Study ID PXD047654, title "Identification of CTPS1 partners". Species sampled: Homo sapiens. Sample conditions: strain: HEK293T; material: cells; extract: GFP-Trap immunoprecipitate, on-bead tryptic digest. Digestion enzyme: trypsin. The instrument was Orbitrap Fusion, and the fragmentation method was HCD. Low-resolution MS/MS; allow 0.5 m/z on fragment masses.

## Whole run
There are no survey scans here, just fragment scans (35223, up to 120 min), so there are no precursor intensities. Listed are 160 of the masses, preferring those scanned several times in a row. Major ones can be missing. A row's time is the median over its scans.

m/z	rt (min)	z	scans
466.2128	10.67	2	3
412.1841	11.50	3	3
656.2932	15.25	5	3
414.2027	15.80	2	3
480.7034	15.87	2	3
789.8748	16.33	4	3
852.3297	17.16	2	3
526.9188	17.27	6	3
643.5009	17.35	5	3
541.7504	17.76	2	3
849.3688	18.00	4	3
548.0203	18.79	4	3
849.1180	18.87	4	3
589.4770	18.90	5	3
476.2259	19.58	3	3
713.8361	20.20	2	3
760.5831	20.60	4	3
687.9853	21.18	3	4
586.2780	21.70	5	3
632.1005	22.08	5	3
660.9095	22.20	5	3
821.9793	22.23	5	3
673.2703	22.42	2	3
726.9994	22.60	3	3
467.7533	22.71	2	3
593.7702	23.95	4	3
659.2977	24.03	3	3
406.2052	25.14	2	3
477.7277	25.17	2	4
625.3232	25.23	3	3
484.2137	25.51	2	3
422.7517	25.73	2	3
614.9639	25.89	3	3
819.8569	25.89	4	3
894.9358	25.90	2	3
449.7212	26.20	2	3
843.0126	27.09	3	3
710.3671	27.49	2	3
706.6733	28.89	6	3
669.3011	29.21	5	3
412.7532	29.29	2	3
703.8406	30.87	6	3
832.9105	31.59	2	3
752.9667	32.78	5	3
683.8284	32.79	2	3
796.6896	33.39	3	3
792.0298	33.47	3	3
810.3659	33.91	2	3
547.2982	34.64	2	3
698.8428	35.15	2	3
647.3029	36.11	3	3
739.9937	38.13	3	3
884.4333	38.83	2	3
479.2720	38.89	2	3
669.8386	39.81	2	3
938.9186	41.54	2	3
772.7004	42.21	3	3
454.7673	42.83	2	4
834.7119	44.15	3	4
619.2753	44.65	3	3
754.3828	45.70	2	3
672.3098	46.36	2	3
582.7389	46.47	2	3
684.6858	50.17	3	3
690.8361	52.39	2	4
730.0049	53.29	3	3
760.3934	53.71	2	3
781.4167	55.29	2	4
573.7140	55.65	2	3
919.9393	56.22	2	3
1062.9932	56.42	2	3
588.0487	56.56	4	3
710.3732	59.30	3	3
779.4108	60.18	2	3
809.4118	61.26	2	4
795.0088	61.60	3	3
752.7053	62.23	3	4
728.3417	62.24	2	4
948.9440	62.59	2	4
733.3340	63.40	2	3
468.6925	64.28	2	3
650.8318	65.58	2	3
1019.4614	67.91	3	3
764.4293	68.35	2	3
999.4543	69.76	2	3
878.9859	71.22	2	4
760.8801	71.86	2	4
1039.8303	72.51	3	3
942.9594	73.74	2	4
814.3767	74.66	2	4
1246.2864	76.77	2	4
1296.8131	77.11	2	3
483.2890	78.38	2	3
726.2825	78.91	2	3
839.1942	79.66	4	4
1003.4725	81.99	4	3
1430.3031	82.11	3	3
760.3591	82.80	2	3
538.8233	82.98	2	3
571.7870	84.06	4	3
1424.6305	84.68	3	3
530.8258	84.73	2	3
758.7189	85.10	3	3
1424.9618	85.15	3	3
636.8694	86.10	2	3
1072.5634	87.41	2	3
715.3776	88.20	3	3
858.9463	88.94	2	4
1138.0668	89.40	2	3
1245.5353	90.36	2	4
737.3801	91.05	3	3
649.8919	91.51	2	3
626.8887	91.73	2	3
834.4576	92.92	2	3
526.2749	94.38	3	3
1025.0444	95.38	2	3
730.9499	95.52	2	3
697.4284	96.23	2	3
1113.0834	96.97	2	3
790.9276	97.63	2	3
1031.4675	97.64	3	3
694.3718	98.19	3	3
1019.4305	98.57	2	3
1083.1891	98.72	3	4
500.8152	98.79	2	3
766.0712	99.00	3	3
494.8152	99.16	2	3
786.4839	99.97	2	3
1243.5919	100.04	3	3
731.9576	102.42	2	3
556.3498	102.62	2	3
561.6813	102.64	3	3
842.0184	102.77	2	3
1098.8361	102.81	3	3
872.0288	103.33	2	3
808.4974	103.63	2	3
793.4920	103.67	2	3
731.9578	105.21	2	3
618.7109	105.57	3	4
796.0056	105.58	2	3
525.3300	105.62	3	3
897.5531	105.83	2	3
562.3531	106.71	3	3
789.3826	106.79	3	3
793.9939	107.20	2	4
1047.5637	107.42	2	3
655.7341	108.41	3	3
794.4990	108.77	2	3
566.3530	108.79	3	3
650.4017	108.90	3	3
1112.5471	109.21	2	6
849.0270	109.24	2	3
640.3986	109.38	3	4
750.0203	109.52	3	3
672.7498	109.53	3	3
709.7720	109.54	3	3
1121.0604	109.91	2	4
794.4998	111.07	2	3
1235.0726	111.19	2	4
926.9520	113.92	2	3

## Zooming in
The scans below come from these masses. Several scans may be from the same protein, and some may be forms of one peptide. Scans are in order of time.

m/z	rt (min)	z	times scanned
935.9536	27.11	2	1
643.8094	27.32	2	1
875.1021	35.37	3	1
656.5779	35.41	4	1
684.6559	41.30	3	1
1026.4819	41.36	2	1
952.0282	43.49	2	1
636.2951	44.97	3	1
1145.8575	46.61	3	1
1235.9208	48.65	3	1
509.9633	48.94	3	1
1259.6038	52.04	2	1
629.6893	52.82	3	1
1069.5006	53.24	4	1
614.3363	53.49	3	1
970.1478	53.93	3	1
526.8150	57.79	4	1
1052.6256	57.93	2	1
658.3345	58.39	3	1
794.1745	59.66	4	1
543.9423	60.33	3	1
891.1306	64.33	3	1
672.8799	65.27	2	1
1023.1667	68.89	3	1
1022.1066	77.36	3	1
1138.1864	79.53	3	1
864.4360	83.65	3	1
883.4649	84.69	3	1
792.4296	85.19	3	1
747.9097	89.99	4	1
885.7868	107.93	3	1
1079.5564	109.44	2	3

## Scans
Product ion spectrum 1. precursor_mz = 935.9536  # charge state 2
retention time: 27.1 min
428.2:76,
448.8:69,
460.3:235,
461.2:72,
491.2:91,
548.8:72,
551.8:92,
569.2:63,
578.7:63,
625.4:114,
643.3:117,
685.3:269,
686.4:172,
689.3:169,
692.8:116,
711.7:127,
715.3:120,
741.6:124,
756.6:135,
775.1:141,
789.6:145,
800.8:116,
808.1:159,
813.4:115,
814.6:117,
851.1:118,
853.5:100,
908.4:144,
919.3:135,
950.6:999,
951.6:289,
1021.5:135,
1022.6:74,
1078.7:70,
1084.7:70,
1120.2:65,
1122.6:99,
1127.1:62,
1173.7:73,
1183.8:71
Annotation:
- y4, 460.3
- y6, 685.3
- y8, 853.5
- y9, 950.6
- y10, 1021.5
- y11, 1122.6
- b4, 428.2
- y4 isotope, 461.2
- y9 isotope, 951.6
- y10 isotope, 1022.6
Shortlist: {"ALQDM[+15.9949]SSTAPPAPQPSTR": "probable, 90%"}
From: Phosphatidylinositol 3,4,5-trisphosphate 5-phosphatase 2 (INPPL1, O15357)

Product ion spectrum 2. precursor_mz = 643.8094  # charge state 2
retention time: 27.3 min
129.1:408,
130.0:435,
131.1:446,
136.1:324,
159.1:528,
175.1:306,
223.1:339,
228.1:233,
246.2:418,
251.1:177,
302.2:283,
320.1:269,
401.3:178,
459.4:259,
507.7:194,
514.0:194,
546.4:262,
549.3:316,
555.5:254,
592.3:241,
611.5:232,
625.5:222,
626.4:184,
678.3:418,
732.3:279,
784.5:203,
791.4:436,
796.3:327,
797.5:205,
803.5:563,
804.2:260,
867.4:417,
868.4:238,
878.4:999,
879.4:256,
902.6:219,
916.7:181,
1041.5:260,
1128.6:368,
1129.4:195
Annotation:
- y2, 246.2
- y5, 549.3
- y6, 678.3
- y7, 791.4
- y8, 878.4
- y9, 1041.5
- y10, 1128.6
- b2, 159.1
- y1-H2O, 129.1
- b3-H2O, 228.1
- a2, 131.1
- immonium Y, 136.1
- y8 isotope, 879.4
- y10 isotope, 1129.4
Shortlist: {"SASYSLESTDVK": "confident, 99%"}
From: GRB2-associated and regulator of MAPK protein 1 (GAREM1, Q9H706)

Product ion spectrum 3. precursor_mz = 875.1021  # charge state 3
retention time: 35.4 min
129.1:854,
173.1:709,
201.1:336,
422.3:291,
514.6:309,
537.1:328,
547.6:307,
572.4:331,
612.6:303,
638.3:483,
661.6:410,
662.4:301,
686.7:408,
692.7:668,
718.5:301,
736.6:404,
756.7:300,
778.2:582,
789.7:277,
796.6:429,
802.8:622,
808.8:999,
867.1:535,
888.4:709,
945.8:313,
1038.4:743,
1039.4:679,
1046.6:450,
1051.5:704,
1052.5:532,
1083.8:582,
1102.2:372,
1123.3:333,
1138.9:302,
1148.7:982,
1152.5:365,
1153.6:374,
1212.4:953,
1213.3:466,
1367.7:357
Annotation:
- y3, 422.3
- y4, 537.1
- y5, 638.3
- y7, 888.4
- y8, 1051.5
- y9, 1152.5
- y11, 1367.7
- y13 2+, 789.7
- y18 2+, 1083.8
- y20 2+, 1212.4
- y20 3+, 808.8
- b2, 201.1
- b9, 1046.6
- b10 2+, 572.4
- b13 2+, 736.6
- y1-H2O, 129.1
- a2, 173.1
- y8 isotope, 1052.5
Shortlist: {"TVKETTRTEPINTTYSYTDFQK": "confident, 99%"}
From: DDB1- and CUL4-associated factor 16 (DCAF16, Q9NXF7)

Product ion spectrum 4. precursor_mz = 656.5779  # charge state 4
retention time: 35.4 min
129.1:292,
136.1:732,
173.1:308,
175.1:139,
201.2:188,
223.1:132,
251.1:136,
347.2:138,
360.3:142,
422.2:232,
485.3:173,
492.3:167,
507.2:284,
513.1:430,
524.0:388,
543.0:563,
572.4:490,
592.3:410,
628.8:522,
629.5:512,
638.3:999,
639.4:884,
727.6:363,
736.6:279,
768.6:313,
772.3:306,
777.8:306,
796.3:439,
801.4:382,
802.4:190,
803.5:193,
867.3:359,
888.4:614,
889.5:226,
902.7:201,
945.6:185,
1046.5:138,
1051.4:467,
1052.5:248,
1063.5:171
The same neutral mass as scan 3, in a different charge state and at about the same time. The peaks in common include that scan's b2, b9, b10 2+, b13 2+, y3, y5, y7 and y8.
Annotation:
- y3, 422.2
- y5, 638.3
- y6, 801.4
- y7, 888.4
- y8, 1051.4
- b2, 201.2
- b9, 1046.5
- b9 2+, 524.0
- b10 2+, 572.4
- b11 2+, 628.8
- b13 2+, 736.6
- y1-H2O, 129.1
- b13-H2O 2+, 727.6
- a2, 173.1
- immonium Y, 136.1
- y6 isotope, 802.4
- y7 isotope, 889.5
- y8 isotope, 1052.5
Shortlist: {"TVKETTRTEPINTTYSYTDFQK": "probable, 90%"}
From: DDB1- and CUL4-associated factor 16 (DCAF16, Q9NXF7)

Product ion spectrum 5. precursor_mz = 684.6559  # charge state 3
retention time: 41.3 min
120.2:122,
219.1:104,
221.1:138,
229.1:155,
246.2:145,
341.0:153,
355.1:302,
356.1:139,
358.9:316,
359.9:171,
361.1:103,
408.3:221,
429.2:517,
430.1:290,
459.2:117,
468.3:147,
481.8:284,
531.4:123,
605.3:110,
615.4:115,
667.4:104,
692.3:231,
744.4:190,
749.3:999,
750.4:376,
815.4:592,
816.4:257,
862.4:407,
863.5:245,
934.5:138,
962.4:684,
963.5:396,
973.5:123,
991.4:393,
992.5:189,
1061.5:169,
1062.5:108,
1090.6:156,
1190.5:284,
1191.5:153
Annotation:
- y2, 246.2
- y5, 605.3
- y6, 692.3
- y7, 749.3
- y8, 862.4
- y9, 991.4
- y10, 1090.6
- b6, 615.4
- b7, 744.4
- b8, 815.4
- b8 2+, 408.3
- b9 2+, 481.8
- b10, 1061.5
- b10 2+, 531.4
- b11, 1190.5
- y2-NH3, 229.1
- y4-NH3, 459.2
- y9-H2O, 973.5
- b9 or y18 2+, 962.4
- immonium F, 120.2
- y7 isotope, 750.4
- b8 isotope, 816.4
- y8 isotope, 863.5
- y9 isotope, 992.5
- b10 isotope, 1062.5
- b11 isotope, 1191.5
Shortlist: {"EGRQSGEAFVELGSEDDVK": "confident, 99%"}
From: Heterogeneous nuclear ribonucleoprotein F (HNRNPF, P52597)

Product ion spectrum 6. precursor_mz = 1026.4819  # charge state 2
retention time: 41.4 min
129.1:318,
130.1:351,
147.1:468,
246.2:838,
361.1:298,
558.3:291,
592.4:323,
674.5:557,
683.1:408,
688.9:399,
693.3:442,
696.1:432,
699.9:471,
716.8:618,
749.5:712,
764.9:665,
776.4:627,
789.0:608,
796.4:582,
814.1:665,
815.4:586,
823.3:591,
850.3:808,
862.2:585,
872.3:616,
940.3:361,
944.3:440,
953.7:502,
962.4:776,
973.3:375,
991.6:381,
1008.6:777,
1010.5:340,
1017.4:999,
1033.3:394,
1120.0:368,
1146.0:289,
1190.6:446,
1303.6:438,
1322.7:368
Same neutral mass as scan 5, in a different charge state and at about the same time. The peaks in common include scan 5's b8, b11, y2, y7 and y9.
Annotation:
- y1, 147.1
- y2, 246.2
- y3, 361.1
- y7, 749.5
- y9, 991.6
- b5, 558.3
- b8, 815.4
- b9, 962.4
- b11, 1190.6
- b12, 1303.6
- b15 2+, 789.0
- y1-H2O, 129.1
- precursor-H2O 2+, 1017.4
Shortlist: {"EGRQSGEAFVELGSEDDVK": "confident, 99%"}
From: Heterogeneous nuclear ribonucleoprotein F (HNRNPF, P52597)

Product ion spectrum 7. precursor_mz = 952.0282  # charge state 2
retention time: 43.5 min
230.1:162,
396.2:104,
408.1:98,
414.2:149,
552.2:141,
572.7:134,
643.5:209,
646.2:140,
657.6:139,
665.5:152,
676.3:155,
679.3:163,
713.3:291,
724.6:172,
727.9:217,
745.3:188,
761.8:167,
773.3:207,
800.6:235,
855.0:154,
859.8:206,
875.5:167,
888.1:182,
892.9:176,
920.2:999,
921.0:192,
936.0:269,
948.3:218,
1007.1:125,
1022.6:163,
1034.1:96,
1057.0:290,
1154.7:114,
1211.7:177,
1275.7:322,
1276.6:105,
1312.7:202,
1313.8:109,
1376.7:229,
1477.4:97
Annotation:
- y5, 679.3
- y7, 875.5
- y8, 1022.6
- y11, 1275.7
- y12, 1376.7
- y15 2+, 859.8
- b4, 414.2
- y14-H2O 2+, 800.6
- b4-H2O, 396.2
- y11 isotope, 1276.6
Shortlist: {"LATQLTGPVM[+15.9949]PVRNVYK": "probable, 90%"}
From: Large ribosomal subunit protein eL13 (RPL13, P26373)

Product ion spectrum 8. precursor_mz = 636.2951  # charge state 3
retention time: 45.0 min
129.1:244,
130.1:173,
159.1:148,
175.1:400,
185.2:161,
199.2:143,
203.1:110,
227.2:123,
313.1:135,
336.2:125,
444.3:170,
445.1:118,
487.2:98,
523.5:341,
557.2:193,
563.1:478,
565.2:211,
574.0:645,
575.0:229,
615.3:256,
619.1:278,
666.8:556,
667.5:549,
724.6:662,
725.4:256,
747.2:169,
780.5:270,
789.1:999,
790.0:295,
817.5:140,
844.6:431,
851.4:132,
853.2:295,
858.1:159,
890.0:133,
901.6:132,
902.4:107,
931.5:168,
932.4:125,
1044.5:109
Annotation:
- y1, 175.1
- y3, 444.3
- y8 2+, 523.5
- y9 2+, 574.0
- y10 2+, 666.8
- y11 2+, 724.6
- y12 2+, 789.1
- y13 2+, 853.2
- b2, 203.1
- b2-H2O, 185.2
- b3-H2O, 313.1
- b5-H2O, 557.2
- b14-H2O 2+, 858.1
- immonium W, 159.1
Shortlist: {"DSQEDWTTFTHDRIR": "confident, 99%"}
From: Phosphatidylinositol 3,4,5-trisphosphate 5-phosphatase 2 (INPPL1, O15357)

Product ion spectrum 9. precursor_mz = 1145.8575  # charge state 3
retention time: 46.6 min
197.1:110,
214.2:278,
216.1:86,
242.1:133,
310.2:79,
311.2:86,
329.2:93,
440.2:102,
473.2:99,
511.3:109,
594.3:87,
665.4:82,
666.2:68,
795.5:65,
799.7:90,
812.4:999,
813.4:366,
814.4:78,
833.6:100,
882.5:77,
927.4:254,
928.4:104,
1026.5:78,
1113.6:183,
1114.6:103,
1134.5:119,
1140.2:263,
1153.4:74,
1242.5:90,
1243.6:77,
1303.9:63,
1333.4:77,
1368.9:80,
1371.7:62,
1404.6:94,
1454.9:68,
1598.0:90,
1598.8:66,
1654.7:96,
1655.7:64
Annotation:
- y2, 310.2
- y3, 473.2
- y6, 812.4
- y7, 927.4
- y8, 1026.5
- y9, 1113.6
- y10, 1242.5
- y11, 1371.7
- y13 2+, 799.7
- y14, 1654.7
- y24 2+, 1333.4
- y25 2+, 1368.9
- y26 2+, 1404.6
- y27 2+, 1454.9
- y30 2+, 1598.0
- b2, 242.1
- b3, 329.2
- y6-NH3, 795.5
- b3-H2O, 311.2
- b4-NH3, 440.2
- b5-NH3, 511.3
- b18-H2O 2+, 882.5
- a2, 214.2
- precursor-H2O 3+, 1140.2
- y7 isotope, 928.4
- y9 isotope, 1114.6
- y10 isotope, 1243.6
- y14 isotope, 1655.7
Shortlist: {"QLSQATAAATNHTTDNGVGPEEESVDPNQYYK": "confident, 99%"}
From: Lysine--tRNA ligase (KARS1, Q15046)

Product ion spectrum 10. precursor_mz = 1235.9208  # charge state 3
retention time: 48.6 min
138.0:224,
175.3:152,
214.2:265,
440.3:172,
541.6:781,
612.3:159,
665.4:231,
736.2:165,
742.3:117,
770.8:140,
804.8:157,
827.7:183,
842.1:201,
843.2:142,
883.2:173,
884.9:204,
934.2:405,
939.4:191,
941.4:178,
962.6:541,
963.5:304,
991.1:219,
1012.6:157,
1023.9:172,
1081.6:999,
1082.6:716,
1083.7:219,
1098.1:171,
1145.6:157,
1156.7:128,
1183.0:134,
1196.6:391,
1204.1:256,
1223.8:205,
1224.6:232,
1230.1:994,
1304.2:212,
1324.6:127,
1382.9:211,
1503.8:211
Annotation:
- y1, 175.3
- y5, 742.3
- y8, 1081.6
- y8 2+, 541.6
- y9, 1196.6
- y11, 1382.9
- y15 2+, 934.2
- y16 2+, 962.6
- y23 2+, 1324.6
- b17 2+, 842.1
- b4-NH3, 440.3
- b6-NH3, 612.3
- b21-H2O 2+, 1023.9
- a2, 214.2
- y8 isotope, 1082.6
Shortlist: {"QLSQATAAATNHTTDNGVGPEEESVDPNQYYKIR as its M+1 isotope": "likely, 80%", "QLSQATAAATNHTTDN[+0.9840]GVGPEEESVDPNQYYKIR": "unlikely, 5%"}
A deamidated peptide is hard to tell from a heavier isotope of the unmodified one.
From: Lysine--tRNA ligase (KARS1, Q15046)

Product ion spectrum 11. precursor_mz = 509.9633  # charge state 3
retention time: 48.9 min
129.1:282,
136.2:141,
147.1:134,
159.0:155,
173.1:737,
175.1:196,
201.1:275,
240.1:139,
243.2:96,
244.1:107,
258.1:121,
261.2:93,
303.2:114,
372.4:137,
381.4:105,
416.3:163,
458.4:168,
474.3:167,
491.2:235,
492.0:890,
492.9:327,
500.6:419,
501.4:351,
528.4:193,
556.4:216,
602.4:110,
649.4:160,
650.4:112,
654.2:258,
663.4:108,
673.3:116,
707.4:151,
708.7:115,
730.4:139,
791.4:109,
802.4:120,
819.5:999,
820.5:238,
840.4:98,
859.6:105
Annotation:
- y1, 175.1
- y2, 303.2
- y3, 416.3
- y4, 602.4
- y5, 730.4
- y6, 859.6
- b6, 556.4
- a1, 129.1
- immonium W, 159.0
Shortlist: {"RGTAGLLEQWLKR": "probable, 90%"}
From: Abasic site processing protein HMCES (HMCES, Q96FZ2)

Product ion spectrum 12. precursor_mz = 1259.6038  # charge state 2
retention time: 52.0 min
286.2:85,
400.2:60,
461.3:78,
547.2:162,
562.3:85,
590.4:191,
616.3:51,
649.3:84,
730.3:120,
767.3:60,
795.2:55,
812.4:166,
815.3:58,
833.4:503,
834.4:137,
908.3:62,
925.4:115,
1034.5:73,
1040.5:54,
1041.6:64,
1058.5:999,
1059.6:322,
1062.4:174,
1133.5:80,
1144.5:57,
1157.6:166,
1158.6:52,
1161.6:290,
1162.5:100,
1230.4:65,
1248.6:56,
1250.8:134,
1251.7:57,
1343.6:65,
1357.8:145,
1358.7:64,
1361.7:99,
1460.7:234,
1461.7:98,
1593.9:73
Annotation:
- y4, 461.3
- y5, 562.3
- y6, 649.3
- y8, 833.4
- y10, 1058.5
- y11, 1157.6
- y13, 1357.8
- y15, 1593.9
- b2, 286.2
- b3, 400.2
- b4, 547.2
- b6, 812.4
- b7, 925.4
- b8, 1062.4
- b9, 1161.6
- b10, 1248.6
- b11, 1361.7
- b12, 1460.7
- y8-H2O, 815.3
- y10-H2O, 1040.5
- y10-NH3, 1041.6
- b6-NH3, 795.2
- b7-NH3, 908.3
- b9-NH3, 1144.5
- b10-H2O, 1230.4
- b11-H2O, 1343.6
- a8, 1034.5
- a9, 1133.5
- precursor-H2O 2+, 1250.8
- y8 isotope, 834.4
- y10 isotope, 1059.6
- y11 isotope, 1158.6
- b9 isotope, 1162.5
- y13 isotope, 1358.7
- b12 isotope, 1461.7
Shortlist: {"RENFC[+47.9847]NIHVSLVPQPSSTGEQK": "probable, 85%"}
From: CTP synthase 1 (CTPS1, P17812)

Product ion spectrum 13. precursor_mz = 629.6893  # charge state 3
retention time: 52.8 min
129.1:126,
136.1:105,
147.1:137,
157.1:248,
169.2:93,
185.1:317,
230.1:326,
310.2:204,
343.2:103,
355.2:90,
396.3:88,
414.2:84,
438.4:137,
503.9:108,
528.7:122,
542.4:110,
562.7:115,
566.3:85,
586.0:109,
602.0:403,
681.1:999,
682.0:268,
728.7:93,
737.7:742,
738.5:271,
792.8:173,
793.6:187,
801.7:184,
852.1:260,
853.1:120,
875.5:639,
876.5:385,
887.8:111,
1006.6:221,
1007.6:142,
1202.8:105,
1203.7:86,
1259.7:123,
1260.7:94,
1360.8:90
Against scan 7, this peptide measures about 16.00 Da lighter. The peaks in common include scan 7's b4 and y7. Shifted by that mass, divided by the ion's charge: that scan's y8 to 1006.6, y11 to 1259.7, y12 to 1360.8, y15 2+ to 852.1.
Annotation:
- y1, 147.1
- y2, 310.2
- y7, 875.5
- y7 2+, 438.4
- y8, 1006.6
- y8 2+, 503.9
- y10, 1202.8
- y10 2+, 602.0
- y11, 1259.7
- y12, 1360.8
- y12 2+, 681.1
- y13 2+, 737.7
- y14 2+, 801.7
- y15 2+, 852.1
- y16 2+, 887.8
- b2, 185.1
- b4, 414.2
- b7 2+, 343.2
- y1-H2O, 129.1
- y13-H2O 2+, 728.7
- b4-H2O, 396.3
- a2, 157.1
- immonium Y, 136.1
- y7 isotope, 876.5
- y8 isotope, 1007.6
- y10 isotope, 1203.7
- y11 isotope, 1260.7
Shortlist: {"LATQLTGPVMPVRNVYK": "confident, 99%"}
From: Large ribosomal subunit protein eL13 (RPL13, P26373)

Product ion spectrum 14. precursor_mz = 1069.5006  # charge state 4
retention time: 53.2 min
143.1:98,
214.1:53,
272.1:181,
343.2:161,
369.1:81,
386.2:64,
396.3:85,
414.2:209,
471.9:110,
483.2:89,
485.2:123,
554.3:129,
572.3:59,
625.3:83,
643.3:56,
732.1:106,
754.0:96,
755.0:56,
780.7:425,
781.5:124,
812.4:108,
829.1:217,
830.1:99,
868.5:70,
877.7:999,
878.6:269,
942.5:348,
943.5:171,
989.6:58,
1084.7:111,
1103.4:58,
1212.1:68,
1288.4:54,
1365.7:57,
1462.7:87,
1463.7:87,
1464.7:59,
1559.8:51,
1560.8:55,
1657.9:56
Annotation:
- y8, 942.5
- y8 2+, 471.9
- y11, 1365.7
- y12, 1462.7
- y12 2+, 732.1
- y13, 1559.8
- y13 2+, 780.7
- y14 2+, 829.1
- y15 2+, 877.7
- b2, 143.1
- b3, 272.1
- b4, 343.2
- b5, 414.2
- b6, 485.2
- b7, 572.3
- b8, 643.3
- b21 2+, 1103.4
- y15-H2O 2+, 868.5
- b5-H2O, 396.3
- b7-H2O, 554.3
- b8-H2O, 625.3
- a5, 386.2
- y8 isotope, 943.5
- y12 isotope, 1463.7
- y13 isotope, 1560.8
Shortlist: {"AAEAAASAYYNPGNPHNVYM[+15.9949]PTSQPPPPPYYPPEDKKTQ": "probable, 90%"}
From: WW domain-binding protein 2 (WBP2, Q969T9)

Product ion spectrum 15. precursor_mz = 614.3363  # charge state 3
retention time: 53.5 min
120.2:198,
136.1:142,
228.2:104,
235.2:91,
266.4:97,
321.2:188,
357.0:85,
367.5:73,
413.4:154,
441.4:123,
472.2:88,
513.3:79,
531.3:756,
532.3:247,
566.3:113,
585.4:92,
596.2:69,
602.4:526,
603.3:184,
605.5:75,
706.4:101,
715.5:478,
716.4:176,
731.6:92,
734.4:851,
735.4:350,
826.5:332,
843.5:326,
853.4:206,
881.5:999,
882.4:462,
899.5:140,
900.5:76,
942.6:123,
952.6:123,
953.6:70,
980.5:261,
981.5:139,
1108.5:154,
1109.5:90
Annotation:
- y3, 321.2
- y5, 531.3
- y5 2+, 266.4
- y6, 602.4
- y7, 715.5
- y8, 843.5
- y9, 942.6
- y9 2+, 472.2
- b9, 899.5
- y5-H2O, 513.3
- y6-NH3, 585.4
- y8-NH3, 826.5
- b6-H2O, 566.3
- b8-H2O, 734.4
- b9-H2O, 881.5
- b9-H2O 2+, 441.4
- b10-H2O, 980.5
- b11-H2O, 1108.5
- immonium F, 120.2
- y5 isotope, 532.3
- y6 isotope, 603.3
- y7 isotope, 716.4
- b8-H2O isotope, 735.4
- b9-H2O isotope, 882.4
- b9 isotope, 900.5
- b10-H2O isotope, 981.5
- b11-H2O isotope, 1109.5
Shortlist: {"EPGGRSPAFVQLAPLSSK": "probable, 90%"}
From: Host cell factor 1 (HCFC1, P51610)

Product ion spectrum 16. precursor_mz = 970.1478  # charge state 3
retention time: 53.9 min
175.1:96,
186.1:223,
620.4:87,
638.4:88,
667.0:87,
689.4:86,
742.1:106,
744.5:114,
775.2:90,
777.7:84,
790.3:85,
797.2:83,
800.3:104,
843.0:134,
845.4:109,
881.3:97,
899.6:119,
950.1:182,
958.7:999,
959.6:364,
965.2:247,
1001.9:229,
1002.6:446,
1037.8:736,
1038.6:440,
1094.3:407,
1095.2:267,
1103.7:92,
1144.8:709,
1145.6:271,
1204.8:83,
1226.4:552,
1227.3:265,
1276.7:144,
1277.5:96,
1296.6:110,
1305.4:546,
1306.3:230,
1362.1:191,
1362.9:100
Annotation:
- y1, 175.1
- y15 2+, 797.2
- y18 2+, 958.7
- y19 2+, 1001.9
- y20 2+, 1037.8
- y21 2+, 1094.3
- y22 2+, 1144.8
- y23 2+, 1226.4
- y24 2+, 1276.7
- y25 2+, 1305.4
- y26 2+, 1362.1
- b2, 186.1
- b6, 620.4
- y25-NH3 2+ or y25-H2O 2+, 1296.6
Shortlist: {"GQLGTYTIASPPERSPSGSAFGSQENLR as its M+1 isotope": "probable, 90%"}
From: Dedicator of cytokinesis protein 7 (DOCK7, Q96N67)

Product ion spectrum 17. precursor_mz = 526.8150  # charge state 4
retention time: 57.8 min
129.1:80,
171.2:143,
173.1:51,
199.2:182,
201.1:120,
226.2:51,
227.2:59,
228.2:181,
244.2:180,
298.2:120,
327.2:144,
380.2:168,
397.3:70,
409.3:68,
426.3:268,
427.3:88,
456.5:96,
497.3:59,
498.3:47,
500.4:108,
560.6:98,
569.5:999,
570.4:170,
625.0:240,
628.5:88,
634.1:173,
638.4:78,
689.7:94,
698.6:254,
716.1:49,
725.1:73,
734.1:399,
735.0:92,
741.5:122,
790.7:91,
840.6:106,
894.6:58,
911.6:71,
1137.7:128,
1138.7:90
Annotation:
- y2, 244.2
- y5, 500.4
- y6, 628.5
- y7, 741.5
- y8, 840.6
- y9, 911.6
- y9 2+, 456.5
- y11, 1137.7
- y11 2+, 569.5
- y11 3+, 380.2
- y12 2+, 634.1
- y13 2+, 698.6
- y14 2+, 734.1
- y15 2+, 790.7
- b2, 199.2
- b3, 298.2
- b4, 426.3
- b6, 638.4
- y1-H2O, 129.1
- y2-H2O, 226.2
- y2-NH3, 227.2
- y9-NH3, 894.6
- y12-H2O 2+, 625.0
- y13-H2O 2+, 689.7
- y14-H2O 2+, 725.1
- b4-NH3, 409.3
- a2, 171.2
- a5, 497.3
- y11-H2O 2+ or y16 3+, 560.6
- b4 isotope, 427.3
- y11 isotope, 1138.7
Shortlist: {"VVVQVLAEEPEAVLKGAKPK": "confident, 99%"}
From: Fatty acid synthase (FASN, P49327)

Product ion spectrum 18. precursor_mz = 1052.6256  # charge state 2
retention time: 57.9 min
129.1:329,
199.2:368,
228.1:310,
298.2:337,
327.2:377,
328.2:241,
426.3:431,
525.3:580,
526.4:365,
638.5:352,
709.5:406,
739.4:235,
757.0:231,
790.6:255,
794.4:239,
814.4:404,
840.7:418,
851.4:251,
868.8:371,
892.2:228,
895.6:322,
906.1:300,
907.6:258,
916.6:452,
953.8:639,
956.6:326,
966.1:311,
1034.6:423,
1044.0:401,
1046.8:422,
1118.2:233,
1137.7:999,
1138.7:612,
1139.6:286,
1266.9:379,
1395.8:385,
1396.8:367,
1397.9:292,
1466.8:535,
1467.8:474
Same neutral mass as scan 17, at another charge and at about the same time. Recurring here: scan 17's b2, b3, b4, b6, y8, y11 and y15 2+.
Annotation:
- y8, 840.7
- y11, 1137.7
- y12, 1266.9
- y13, 1395.8
- y14, 1466.8
- y15 2+, 790.6
- y18 2+, 953.8
- b2, 199.2
- b3, 298.2
- b4, 426.3
- b5, 525.3
- b6, 638.5
- b7, 709.5
- y1-H2O, 129.1
- b15-NH3 2+ or b15-H2O 2+, 794.4
- precursor-H2O 2+, 1044.0
- y11 isotope, 1138.7
- y13 isotope, 1396.8
- y14 isotope, 1467.8
Shortlist: {"VVVQVLAEEPEAVLKGAKPK": "probable, 90%"}
From: Fatty acid synthase (FASN, P49327)

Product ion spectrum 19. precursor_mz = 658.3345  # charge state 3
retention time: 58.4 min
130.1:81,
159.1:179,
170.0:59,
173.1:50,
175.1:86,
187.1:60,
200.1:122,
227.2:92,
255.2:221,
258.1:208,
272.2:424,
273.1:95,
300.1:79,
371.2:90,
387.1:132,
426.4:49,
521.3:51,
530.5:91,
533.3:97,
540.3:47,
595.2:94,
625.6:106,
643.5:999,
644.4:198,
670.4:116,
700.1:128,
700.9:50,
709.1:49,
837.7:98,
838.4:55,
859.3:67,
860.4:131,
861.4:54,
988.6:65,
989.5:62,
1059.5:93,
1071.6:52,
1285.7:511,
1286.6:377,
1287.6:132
Annotation:
- y1, 175.1
- y5, 533.3
- y6, 670.4
- y7, 860.4
- y8, 988.6
- y9, 1059.5
- y9 2+, 530.5
- y10 2+, 595.2
- y11, 1285.7
- y11 2+, 643.5
- y12 2+, 700.1
- y15 2+, 837.7
- b2, 300.1
- b3, 387.1
- y9-H2O 2+, 521.3
- a2, 272.2
- immonium W, 159.1
- y7 isotope, 861.4
- y11 isotope, 1286.6
Shortlist: {"WLSTSIPEAQW[+3.9949]HSSLAR": "probable, 90%"}
From: Fatty acid synthase (FASN, P49327)

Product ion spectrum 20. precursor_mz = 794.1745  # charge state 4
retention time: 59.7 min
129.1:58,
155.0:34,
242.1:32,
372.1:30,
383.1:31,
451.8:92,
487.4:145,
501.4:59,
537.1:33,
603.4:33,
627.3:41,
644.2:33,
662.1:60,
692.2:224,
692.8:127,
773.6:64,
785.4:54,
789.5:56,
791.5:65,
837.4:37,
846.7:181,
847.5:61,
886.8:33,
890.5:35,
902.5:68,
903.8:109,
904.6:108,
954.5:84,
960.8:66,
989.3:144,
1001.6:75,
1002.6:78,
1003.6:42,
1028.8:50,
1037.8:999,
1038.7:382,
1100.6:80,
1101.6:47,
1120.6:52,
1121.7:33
Annotation:
- y8, 954.5
- y11 2+, 662.1
- y15 2+, 846.7
- y16 2+, 903.8
- y17 2+, 960.8
- y18 2+, 989.3
- y19 2+, 1037.8
- y19 3+, 692.2
- b6, 627.3
- b8, 902.5
- b8 2+, 451.8
- b9, 1001.6
- b9 2+, 501.4
- b10, 1100.6
- y15-H2O 2+, 837.4
- b10 isotope, 1101.6
Shortlist: {"VTQQGLKM[+15.9949]VVPGLDGAQIPRDPSQQELPR": "probable, 90%"}
From: Fatty acid synthase (FASN, P49327)

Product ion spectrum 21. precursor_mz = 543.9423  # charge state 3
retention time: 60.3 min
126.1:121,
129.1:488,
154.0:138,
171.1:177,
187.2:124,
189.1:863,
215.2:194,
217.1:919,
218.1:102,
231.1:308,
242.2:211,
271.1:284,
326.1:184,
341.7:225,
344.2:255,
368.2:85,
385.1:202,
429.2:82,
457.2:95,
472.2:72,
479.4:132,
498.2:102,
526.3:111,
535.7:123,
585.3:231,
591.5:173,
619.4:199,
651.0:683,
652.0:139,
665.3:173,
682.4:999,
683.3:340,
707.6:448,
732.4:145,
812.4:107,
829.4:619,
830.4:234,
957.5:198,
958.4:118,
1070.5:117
Annotation:
- y2, 271.1
- y3, 385.1
- y4, 498.2
- y5, 585.3
- y6, 682.4
- y6 2+, 341.7
- y7, 829.4
- y8, 957.5
- y8 2+, 479.4
- y9, 1070.5
- y9 2+, 535.7
- y11 2+, 651.0
- y12 2+, 707.6
- y12 3+, 472.2
- b2, 217.1
- y3-NH3, 368.2
- y6-NH3, 665.3
- y7-NH3, 812.4
- y10-H2O 2+, 591.5
- a2, 189.1
- y6 isotope, 683.3
- y7 isotope, 830.4
- y8 isotope, 958.4
Shortlist: {"SEITELKFPSINHD": "confident, 99%"}
From: CTP synthase 1 (CTPS1, P17812)

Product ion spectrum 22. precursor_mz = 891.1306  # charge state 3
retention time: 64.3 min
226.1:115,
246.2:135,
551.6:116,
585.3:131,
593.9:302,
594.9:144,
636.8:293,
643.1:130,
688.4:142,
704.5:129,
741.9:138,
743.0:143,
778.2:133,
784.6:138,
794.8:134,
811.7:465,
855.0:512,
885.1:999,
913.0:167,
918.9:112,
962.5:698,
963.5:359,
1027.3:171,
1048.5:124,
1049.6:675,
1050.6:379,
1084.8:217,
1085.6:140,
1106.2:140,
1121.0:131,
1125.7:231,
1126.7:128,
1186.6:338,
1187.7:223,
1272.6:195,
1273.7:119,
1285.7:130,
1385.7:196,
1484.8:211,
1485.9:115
Annotation:
- y8, 962.5
- y9, 1049.6
- y10, 1186.6
- y10 2+, 593.9
- y11, 1285.7
- b10 2+, 551.6
- b12, 1272.6
- b12 2+, 636.8
- b13, 1385.7
- b14, 1484.8
- b14 2+, 743.0
- b15 2+, 811.7
- b16 2+, 855.0
- y19-H2O 2+, 1048.5
- precursor-H2O 3+, 885.1
- y8 isotope, 963.5
- y9 isotope, 1050.6
- y10 isotope, 1187.7
- b12 isotope, 1273.7
- b14 isotope, 1485.9
Shortlist: {"LSAREASEEELGLVHSPEYVSLVR as its M+1 isotope": "probable, 90%"}
From: Polyamine deacetylase HDAC10 (HDAC10, Q969S8)

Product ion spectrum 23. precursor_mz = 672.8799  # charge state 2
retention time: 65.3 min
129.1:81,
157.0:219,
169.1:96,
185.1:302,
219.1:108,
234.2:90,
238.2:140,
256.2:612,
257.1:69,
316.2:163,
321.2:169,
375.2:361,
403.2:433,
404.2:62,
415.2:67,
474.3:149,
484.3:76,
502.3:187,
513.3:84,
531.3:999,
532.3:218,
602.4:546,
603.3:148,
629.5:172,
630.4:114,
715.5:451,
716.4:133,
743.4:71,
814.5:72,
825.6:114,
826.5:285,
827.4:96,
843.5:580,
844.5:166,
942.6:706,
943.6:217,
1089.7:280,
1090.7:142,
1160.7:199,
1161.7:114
Relative to scan 15, the neutral mass is about 496.24 Da lighter. The peaks in common include that scan's y3, y5, y6, y7, y8 and y9. Moved by the same mass: scan 15's b9 to 403.2 (b4 here).
Annotation:
- y2, 234.2
- y3, 321.2
- y5, 531.3
- y6, 602.4
- y7, 715.5
- y8, 843.5
- y9, 942.6
- y10, 1089.7
- y11, 1160.7
- y12 2+, 629.5
- b2, 185.1
- b3, 256.2
- b4, 403.2
- b5, 502.3
- b6, 630.4
- b7, 743.4
- b8, 814.5
- y1-H2O, 129.1
- y5-H2O, 513.3
- y8-H2O, 825.6
- y8-NH3, 826.5
- b3-H2O, 238.2
- b5-H2O, 484.3
- a2, 157.0
- a4, 375.2
- a5, 474.3
- b4 isotope, 404.2
- y5 isotope, 532.3
- y6 isotope, 603.3
- y7 isotope, 716.4
- y8-NH3 isotope, 827.4
- y8 isotope, 844.5
- y9 isotope, 943.6
- y10 isotope, 1090.7
- y11 isotope, 1161.7
Shortlist: {"SPAFVQLAPLSSK": "confident, 99%"}
From: Host cell factor 1 (HCFC1, P51610)

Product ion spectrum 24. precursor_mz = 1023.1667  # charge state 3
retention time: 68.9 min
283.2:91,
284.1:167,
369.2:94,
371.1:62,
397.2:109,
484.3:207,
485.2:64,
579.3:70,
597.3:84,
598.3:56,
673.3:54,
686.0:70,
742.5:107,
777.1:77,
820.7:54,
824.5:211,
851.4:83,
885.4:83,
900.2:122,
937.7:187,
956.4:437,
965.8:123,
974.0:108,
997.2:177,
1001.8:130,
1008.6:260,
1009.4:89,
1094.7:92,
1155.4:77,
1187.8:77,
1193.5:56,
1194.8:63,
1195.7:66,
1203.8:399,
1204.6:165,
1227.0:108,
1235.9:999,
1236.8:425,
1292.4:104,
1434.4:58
Annotation:
- y13 2+, 686.0
- y14 2+, 742.5
- y19 2+, 1001.8
- y20 2+, 1094.7
- y23 2+, 1235.9
- y23 3+, 824.5
- y24 2+, 1292.4
- y27 3+, 956.4
- b5, 484.3
- b6, 597.3
- y7-NH3, 673.3
- y15-H2O 2+, 777.1
- b6-H2O, 579.3
- y23-NH3 2+ or y23-H2O 2+, 1227.0
- b5 isotope, 485.2
Shortlist: {"LSPDAIPGKWTSQDSLLGM[+15.9949]EFSGRDASGK as its M+1 isotope": "probable, 85%"}
From: Fatty acid synthase (FASN, P49327)

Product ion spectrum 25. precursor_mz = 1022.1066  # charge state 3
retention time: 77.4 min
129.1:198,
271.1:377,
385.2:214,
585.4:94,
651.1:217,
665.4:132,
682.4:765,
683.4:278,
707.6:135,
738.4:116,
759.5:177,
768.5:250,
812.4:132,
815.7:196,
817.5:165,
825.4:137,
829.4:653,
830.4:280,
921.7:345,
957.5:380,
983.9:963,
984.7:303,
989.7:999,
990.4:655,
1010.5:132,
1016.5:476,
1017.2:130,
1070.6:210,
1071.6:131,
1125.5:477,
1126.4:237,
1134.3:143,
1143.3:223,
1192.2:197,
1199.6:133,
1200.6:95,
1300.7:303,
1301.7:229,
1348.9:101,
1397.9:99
Annotation:
- y2, 271.1
- y3, 385.2
- y5, 585.4
- y6, 682.4
- y7, 829.4
- y8, 957.5
- y9, 1070.6
- y10, 1199.6
- y11, 1300.7
- y11 2+, 651.1
- y12 2+, 707.6
- y14 2+, 815.7
- y16 2+, 921.7
- y26 3+, 983.9
- b6, 738.4
- b7, 825.4
- b21 2+, 1192.2
- b25 2+, 1397.9
- y6-NH3, 665.4
- y7-NH3, 812.4
- b11-H3PO4, 1125.5
- b15-H2O 2+, 817.5
- b21-H3PO4 2+, 1143.3
- b25-H3PO4 2+, 1348.9
- precursor-H3PO4 3+, 989.7
- y6 isotope, 683.4
- y7 isotope, 830.4
- y9 isotope, 1071.6
- b11-H3PO4 isotope, 1126.4
- y10 isotope, 1200.6
- y11 isotope, 1301.7
Shortlist: {"DTYSDRSGSSS[+79.9663]PDSEITELKFPSINHD": "possible, 45%", "DTYSDRSGS[+79.9663]SSPDSEITELKFPSINHD": "unlikely, 15%", "DTYSDRSGSS[+79.9663]SPDSEITELKFPSINHD": "unlikely, 10%", "DTYSDRSGSSSPDS[+79.9663]EITELKFPSINHD": "unlikely, 10%"}
Positional isomers that this scan does not fully resolve.
From: CTP synthase 1 (CTPS1, P17812)

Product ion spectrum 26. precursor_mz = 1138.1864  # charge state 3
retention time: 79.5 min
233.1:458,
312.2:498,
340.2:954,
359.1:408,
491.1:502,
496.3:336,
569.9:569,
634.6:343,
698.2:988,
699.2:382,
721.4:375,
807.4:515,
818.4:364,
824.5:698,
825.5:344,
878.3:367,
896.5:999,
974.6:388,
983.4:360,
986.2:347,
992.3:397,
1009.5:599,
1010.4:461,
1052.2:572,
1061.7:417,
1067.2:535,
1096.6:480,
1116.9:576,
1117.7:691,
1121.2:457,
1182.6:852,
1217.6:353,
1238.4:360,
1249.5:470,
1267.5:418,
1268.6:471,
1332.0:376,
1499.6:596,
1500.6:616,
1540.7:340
Annotation: none
Shortlist: unknown

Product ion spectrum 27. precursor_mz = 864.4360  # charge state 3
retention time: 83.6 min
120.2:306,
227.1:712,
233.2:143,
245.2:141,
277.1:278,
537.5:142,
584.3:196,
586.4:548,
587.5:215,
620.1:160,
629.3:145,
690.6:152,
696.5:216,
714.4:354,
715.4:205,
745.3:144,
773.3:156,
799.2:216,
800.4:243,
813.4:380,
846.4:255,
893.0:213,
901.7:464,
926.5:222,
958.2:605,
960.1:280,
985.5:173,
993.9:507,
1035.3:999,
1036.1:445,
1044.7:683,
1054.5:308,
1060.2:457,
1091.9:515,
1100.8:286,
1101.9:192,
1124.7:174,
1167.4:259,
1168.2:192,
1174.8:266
Annotation:
- y2, 245.2
- b17 2+, 901.7
- b18 2+, 958.2
- b19 2+, 993.9
- b20 3+, 696.5
- b21 2+, 1100.8
- b5-H2O, 584.3
- b20-H2O 2+, 1035.3
- immonium F, 120.2
Shortlist: {"KTKPM[+15.9949]LETEVLDNDGGGLATIFEP": "probable, 90%"}
From: Exportin-5 (XPO5, Q9HAV4)

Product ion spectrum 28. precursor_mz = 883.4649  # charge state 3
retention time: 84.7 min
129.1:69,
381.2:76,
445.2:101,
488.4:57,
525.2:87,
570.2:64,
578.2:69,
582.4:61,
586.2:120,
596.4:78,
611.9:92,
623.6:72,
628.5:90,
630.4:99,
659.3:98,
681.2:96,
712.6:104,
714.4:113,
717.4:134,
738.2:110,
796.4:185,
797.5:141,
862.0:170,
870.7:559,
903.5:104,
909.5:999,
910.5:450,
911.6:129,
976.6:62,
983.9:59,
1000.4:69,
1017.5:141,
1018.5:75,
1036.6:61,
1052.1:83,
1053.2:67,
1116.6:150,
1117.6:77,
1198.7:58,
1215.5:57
Annotation:
- y4, 445.2
- y6, 630.4
- y7, 717.4
- y8, 903.5
- y9, 1017.5
- y10, 1116.6
- y11, 1215.5
- y17 2+, 870.7
- b8, 796.4
- b9, 909.5
- y1-H2O, 129.1
- y9-NH3, 1000.4
- y11-NH3, 1198.7
- b9 isotope, 910.5
- y9 isotope, 1018.5
- y10 isotope, 1117.6
Shortlist: {"[+42.0106]-AVARVDAALPPGEGSVVNWSGQGLQK": "probable, 90%"}
From: Centrosomal protein of 97 kDa (CEP97, Q8IW35)

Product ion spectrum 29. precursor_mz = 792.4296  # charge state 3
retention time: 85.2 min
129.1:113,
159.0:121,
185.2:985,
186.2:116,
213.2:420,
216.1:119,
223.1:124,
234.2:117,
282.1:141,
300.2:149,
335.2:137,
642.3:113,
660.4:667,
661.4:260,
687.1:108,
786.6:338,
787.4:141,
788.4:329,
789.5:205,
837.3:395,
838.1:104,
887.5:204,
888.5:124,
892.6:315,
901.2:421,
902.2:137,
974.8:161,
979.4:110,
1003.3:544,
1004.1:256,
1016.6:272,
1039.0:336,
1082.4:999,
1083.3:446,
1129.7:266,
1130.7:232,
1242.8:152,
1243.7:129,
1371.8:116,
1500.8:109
Annotation:
- y2, 234.2
- y6, 660.4
- y7, 788.4
- y8, 887.5
- y9, 1016.6
- y10, 1129.7
- y11, 1242.8
- y12, 1371.8
- y13, 1500.8
- y15 2+, 837.3
- y16 2+, 901.2
- y17 2+, 974.8
- y18 2+, 1003.3
- y19 2+, 1039.0
- y20 2+, 1082.4
- b2, 213.2
- b3, 300.2
- y1-H2O, 129.1
- y2-H2O, 216.1
- y6-H2O, 642.3
- a2, 185.2
- y5 2+ or b3-H2O, 282.1
- y6 isotope, 661.4
- y7 isotope, 789.5
- y8 isotope, 888.5
- y10 isotope, 1130.7
- y11 isotope, 1243.7
Shortlist: {"LVSAGFQTAEELLEVKPSELSK": "confident, 99%"}
From: DNA repair protein RAD51 homolog 3 (RAD51C, O43502)

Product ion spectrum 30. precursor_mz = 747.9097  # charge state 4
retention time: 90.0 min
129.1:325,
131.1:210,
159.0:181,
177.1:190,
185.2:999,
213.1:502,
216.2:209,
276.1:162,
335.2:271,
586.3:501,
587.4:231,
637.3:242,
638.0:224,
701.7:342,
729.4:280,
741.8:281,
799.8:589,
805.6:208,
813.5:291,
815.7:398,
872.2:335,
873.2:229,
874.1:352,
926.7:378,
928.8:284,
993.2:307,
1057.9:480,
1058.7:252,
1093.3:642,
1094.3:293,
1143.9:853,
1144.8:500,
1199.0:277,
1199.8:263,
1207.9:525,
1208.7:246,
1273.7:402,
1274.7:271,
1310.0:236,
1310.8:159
Relative to scan 29, this peptide measures about 613.34 Da heavier. Recurring here: that scan's b2. Shifted by that mass, divided by the ion's charge: scan 29's y6 to 1273.7 (y12 here), y15 2+ to 1143.9 (y21 2+ here), y16 2+ to 1207.9 (y22 2+ here), y18 2+ to 1310.0 (y24 2+ here).
Annotation:
- y12, 1273.7
- y12 2+, 637.3
- y13 2+, 701.7
- y15 2+, 815.7
- y16 2+, 872.2
- y17 2+, 928.8
- y18 2+, 993.2
- y19 2+, 1057.9
- y20 2+, 1093.3
- y20 3+, 729.4
- y21 2+, 1143.9
- y22 2+, 1207.9
- y22 3+, 805.6
- y24 2+, 1310.0
- b2, 213.1
- y1-H2O, 129.1
- y2-H2O, 216.2
- y14-H2O 2+, 741.8
- a2, 185.2
- y22-H2O 2+ or y22-NH3 2+, 1199.0
- y12 isotope, 1274.7
Shortlist: {"LVSAGFQTAEELLEVKPSELSKEVGISK": "probable, 90%"}
From: DNA repair protein RAD51 homolog 3 (RAD51C, O43502)

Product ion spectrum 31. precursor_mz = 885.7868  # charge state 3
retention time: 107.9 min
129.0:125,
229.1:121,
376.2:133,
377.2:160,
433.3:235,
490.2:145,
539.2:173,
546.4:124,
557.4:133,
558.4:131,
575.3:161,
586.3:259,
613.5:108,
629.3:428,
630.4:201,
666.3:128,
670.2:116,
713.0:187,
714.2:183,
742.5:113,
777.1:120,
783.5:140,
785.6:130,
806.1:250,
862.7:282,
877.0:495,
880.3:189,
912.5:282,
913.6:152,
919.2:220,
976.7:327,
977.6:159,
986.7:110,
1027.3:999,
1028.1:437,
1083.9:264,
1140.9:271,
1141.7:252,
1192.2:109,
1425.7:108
Annotation:
- y4, 433.3
- y6, 629.3
- y8, 912.5
- y12 2+, 713.0
- y15 2+, 862.7
- y16 2+, 919.2
- y17 2+, 976.7
- y18 2+, 1027.3
- y19 2+, 1083.9
- y20 2+, 1140.9
- b2, 229.1
- b3, 376.2
- b4, 490.2
- b5-NH3, 586.3
- a5 or y15 3+, 575.3
- y14 2+ or b14-H2O 2+, 806.1
- y6 isotope, 630.4
- y8 isotope, 913.6
Shortlist: {"IDM[+15.9949]NLTDLLGELQRDPWPVTQGK": "confident, 99%"}
From: Protein transport protein Sec23B (SEC23B, Q15437)

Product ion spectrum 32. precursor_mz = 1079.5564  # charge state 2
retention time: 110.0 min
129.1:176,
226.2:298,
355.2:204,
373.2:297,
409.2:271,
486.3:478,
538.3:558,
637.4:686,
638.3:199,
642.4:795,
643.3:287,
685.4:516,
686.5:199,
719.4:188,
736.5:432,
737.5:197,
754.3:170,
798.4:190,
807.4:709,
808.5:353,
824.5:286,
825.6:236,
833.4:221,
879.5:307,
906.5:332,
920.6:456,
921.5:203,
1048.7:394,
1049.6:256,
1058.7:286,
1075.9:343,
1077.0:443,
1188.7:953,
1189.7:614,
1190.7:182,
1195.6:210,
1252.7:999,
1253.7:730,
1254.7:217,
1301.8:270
Annotation:
- y3, 409.2
- y4, 538.3
- y5, 637.4
- y6, 736.5
- y7, 807.4
- y8, 920.6
- y9, 1048.7
- y10, 1195.6
- y11, 1252.7
- b2, 226.2
- b3, 373.2
- b4, 486.3
- b6, 642.4
- b8, 906.5
- y6-NH3, 719.4
- b3-H2O, 355.2
- y5 isotope, 638.3
- b6 isotope, 643.3
- y6 isotope, 737.5
- y7 isotope, 808.5
- y8 isotope, 921.5
- y9 isotope, 1049.6
- y11 isotope, 1253.7
Shortlist: {"KPFLGVC[+47.9847]LGM[+15.9949]QLAVVEFSR": "probable, 85%"}
From: CTP synthase 1 (CTPS1, P17812)

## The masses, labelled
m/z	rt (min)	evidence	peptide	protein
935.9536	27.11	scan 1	ALQDM[+15.9949]SSTAPPAPQPSTR	INPPL1
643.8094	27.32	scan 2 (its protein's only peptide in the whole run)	SASYSLESTDVK	GAREM1 (rests on one peptide)
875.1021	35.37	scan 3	TVKETTRTEPINTTYSYTDFQK	DCAF16
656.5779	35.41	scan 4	TVKETTRTEPINTTYSYTDFQK	DCAF16
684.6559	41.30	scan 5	EGRQSGEAFVELGSEDDVK	HNRNPF
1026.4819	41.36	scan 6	EGRQSGEAFVELGSEDDVK	HNRNPF
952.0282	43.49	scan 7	LATQLTGPVM[+15.9949]PVRNVYK	RPL13
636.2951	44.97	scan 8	DSQEDWTTFTHDRIR	INPPL1
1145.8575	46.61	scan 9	QLSQATAAATNHTTDNGVGPEEESVDPNQYYK	KARS1
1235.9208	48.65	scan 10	QLSQATAAATNHTTDNGVGPEEESVDPNQYYKIR as its M+1 isotope (uncertain)	KARS1
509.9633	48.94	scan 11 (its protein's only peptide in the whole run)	RGTAGLLEQWLKR	HMCES (rests on one peptide)
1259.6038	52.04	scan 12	RENFC[+47.9847]NIHVSLVPQPSSTGEQK	CTPS1
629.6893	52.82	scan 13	LATQLTGPVMPVRNVYK	RPL13
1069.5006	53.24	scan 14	AAEAAASAYYNPGNPHNVYM[+15.9949]PTSQPPPPPYYPPEDKKTQ	WBP2
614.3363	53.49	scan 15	EPGGRSPAFVQLAPLSSK	HCFC1
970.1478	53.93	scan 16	GQLGTYTIASPPERSPSGSAFGSQENLR as its M+1 isotope	DOCK7
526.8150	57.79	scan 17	VVVQVLAEEPEAVLKGAKPK	FASN
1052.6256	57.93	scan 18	VVVQVLAEEPEAVLKGAKPK	FASN
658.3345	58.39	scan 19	WLSTSIPEAQW[+3.9949]HSSLAR	FASN
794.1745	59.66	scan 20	VTQQGLKM[+15.9949]VVPGLDGAQIPRDPSQQELPR	FASN
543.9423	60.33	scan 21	SEITELKFPSINHD	CTPS1
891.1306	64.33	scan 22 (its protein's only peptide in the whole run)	LSAREASEEELGLVHSPEYVSLVR as its M+1 isotope	HDAC10 (rests on one peptide)
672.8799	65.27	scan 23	SPAFVQLAPLSSK	HCFC1
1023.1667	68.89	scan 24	LSPDAIPGKWTSQDSLLGM[+15.9949]EFSGRDASGK as its M+1 isotope	FASN
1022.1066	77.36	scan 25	DTYSDRSGSSS[+79.9663]PDSEITELKFPSINHD (site uncertain)	CTPS1
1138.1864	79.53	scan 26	unassigned	-
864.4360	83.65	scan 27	KTKPM[+15.9949]LETEVLDNDGGGLATIFEP	XPO5
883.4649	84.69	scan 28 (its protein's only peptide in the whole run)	[+42.0106]-AVARVDAALPPGEGSVVNWSGQGLQK	CEP97 (rests on one peptide)
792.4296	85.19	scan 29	LVSAGFQTAEELLEVKPSELSK	RAD51C
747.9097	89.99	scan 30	LVSAGFQTAEELLEVKPSELSKEVGISK	RAD51C
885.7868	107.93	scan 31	IDM[+15.9949]NLTDLLGELQRDPWPVTQGK	SEC23B
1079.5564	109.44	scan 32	KPFLGVC[+47.9847]LGM[+15.9949]QLAVVEFSR	CTPS1

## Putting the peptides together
- Scans 1 and 8: 2 peptides of Phosphatidylinositol 3,4,5-trisphosphate 5-phosphatase 2 (INPPL1, O15357). These scans cover residues 285-302 and 351-365 of its 1258 residues.
- Scans 9 and 10: 2 peptides of Lysine--tRNA ligase (KARS1, Q15046). These scans cover residues 47-80 of its 597 residues.
- Scans 12, 21, 25 and 32: 4 peptides of CTP synthase 1 (CTPS1, P17812). These scans cover residues 172-193, 393-411 and 565-591 of its 591 residues.
- Scans 15 and 23: 2 peptides of Host cell factor 1 (HCFC1, P51610). These scans cover residues 1200-1217 of its 2035 residues.
- Scans 17, 18, 19, 20 and 24: 4 peptides of Fatty acid synthase (FASN, P49327). These scans cover residues 712-728, 1152-1180, 1583-1611 and 1852-1871 of its 2511 residues.
- Scans 29 and 30: 2 peptides of DNA repair protein RAD51 homolog 3 (RAD51C, O43502). These scans cover residues 27-54 of its 376 residues.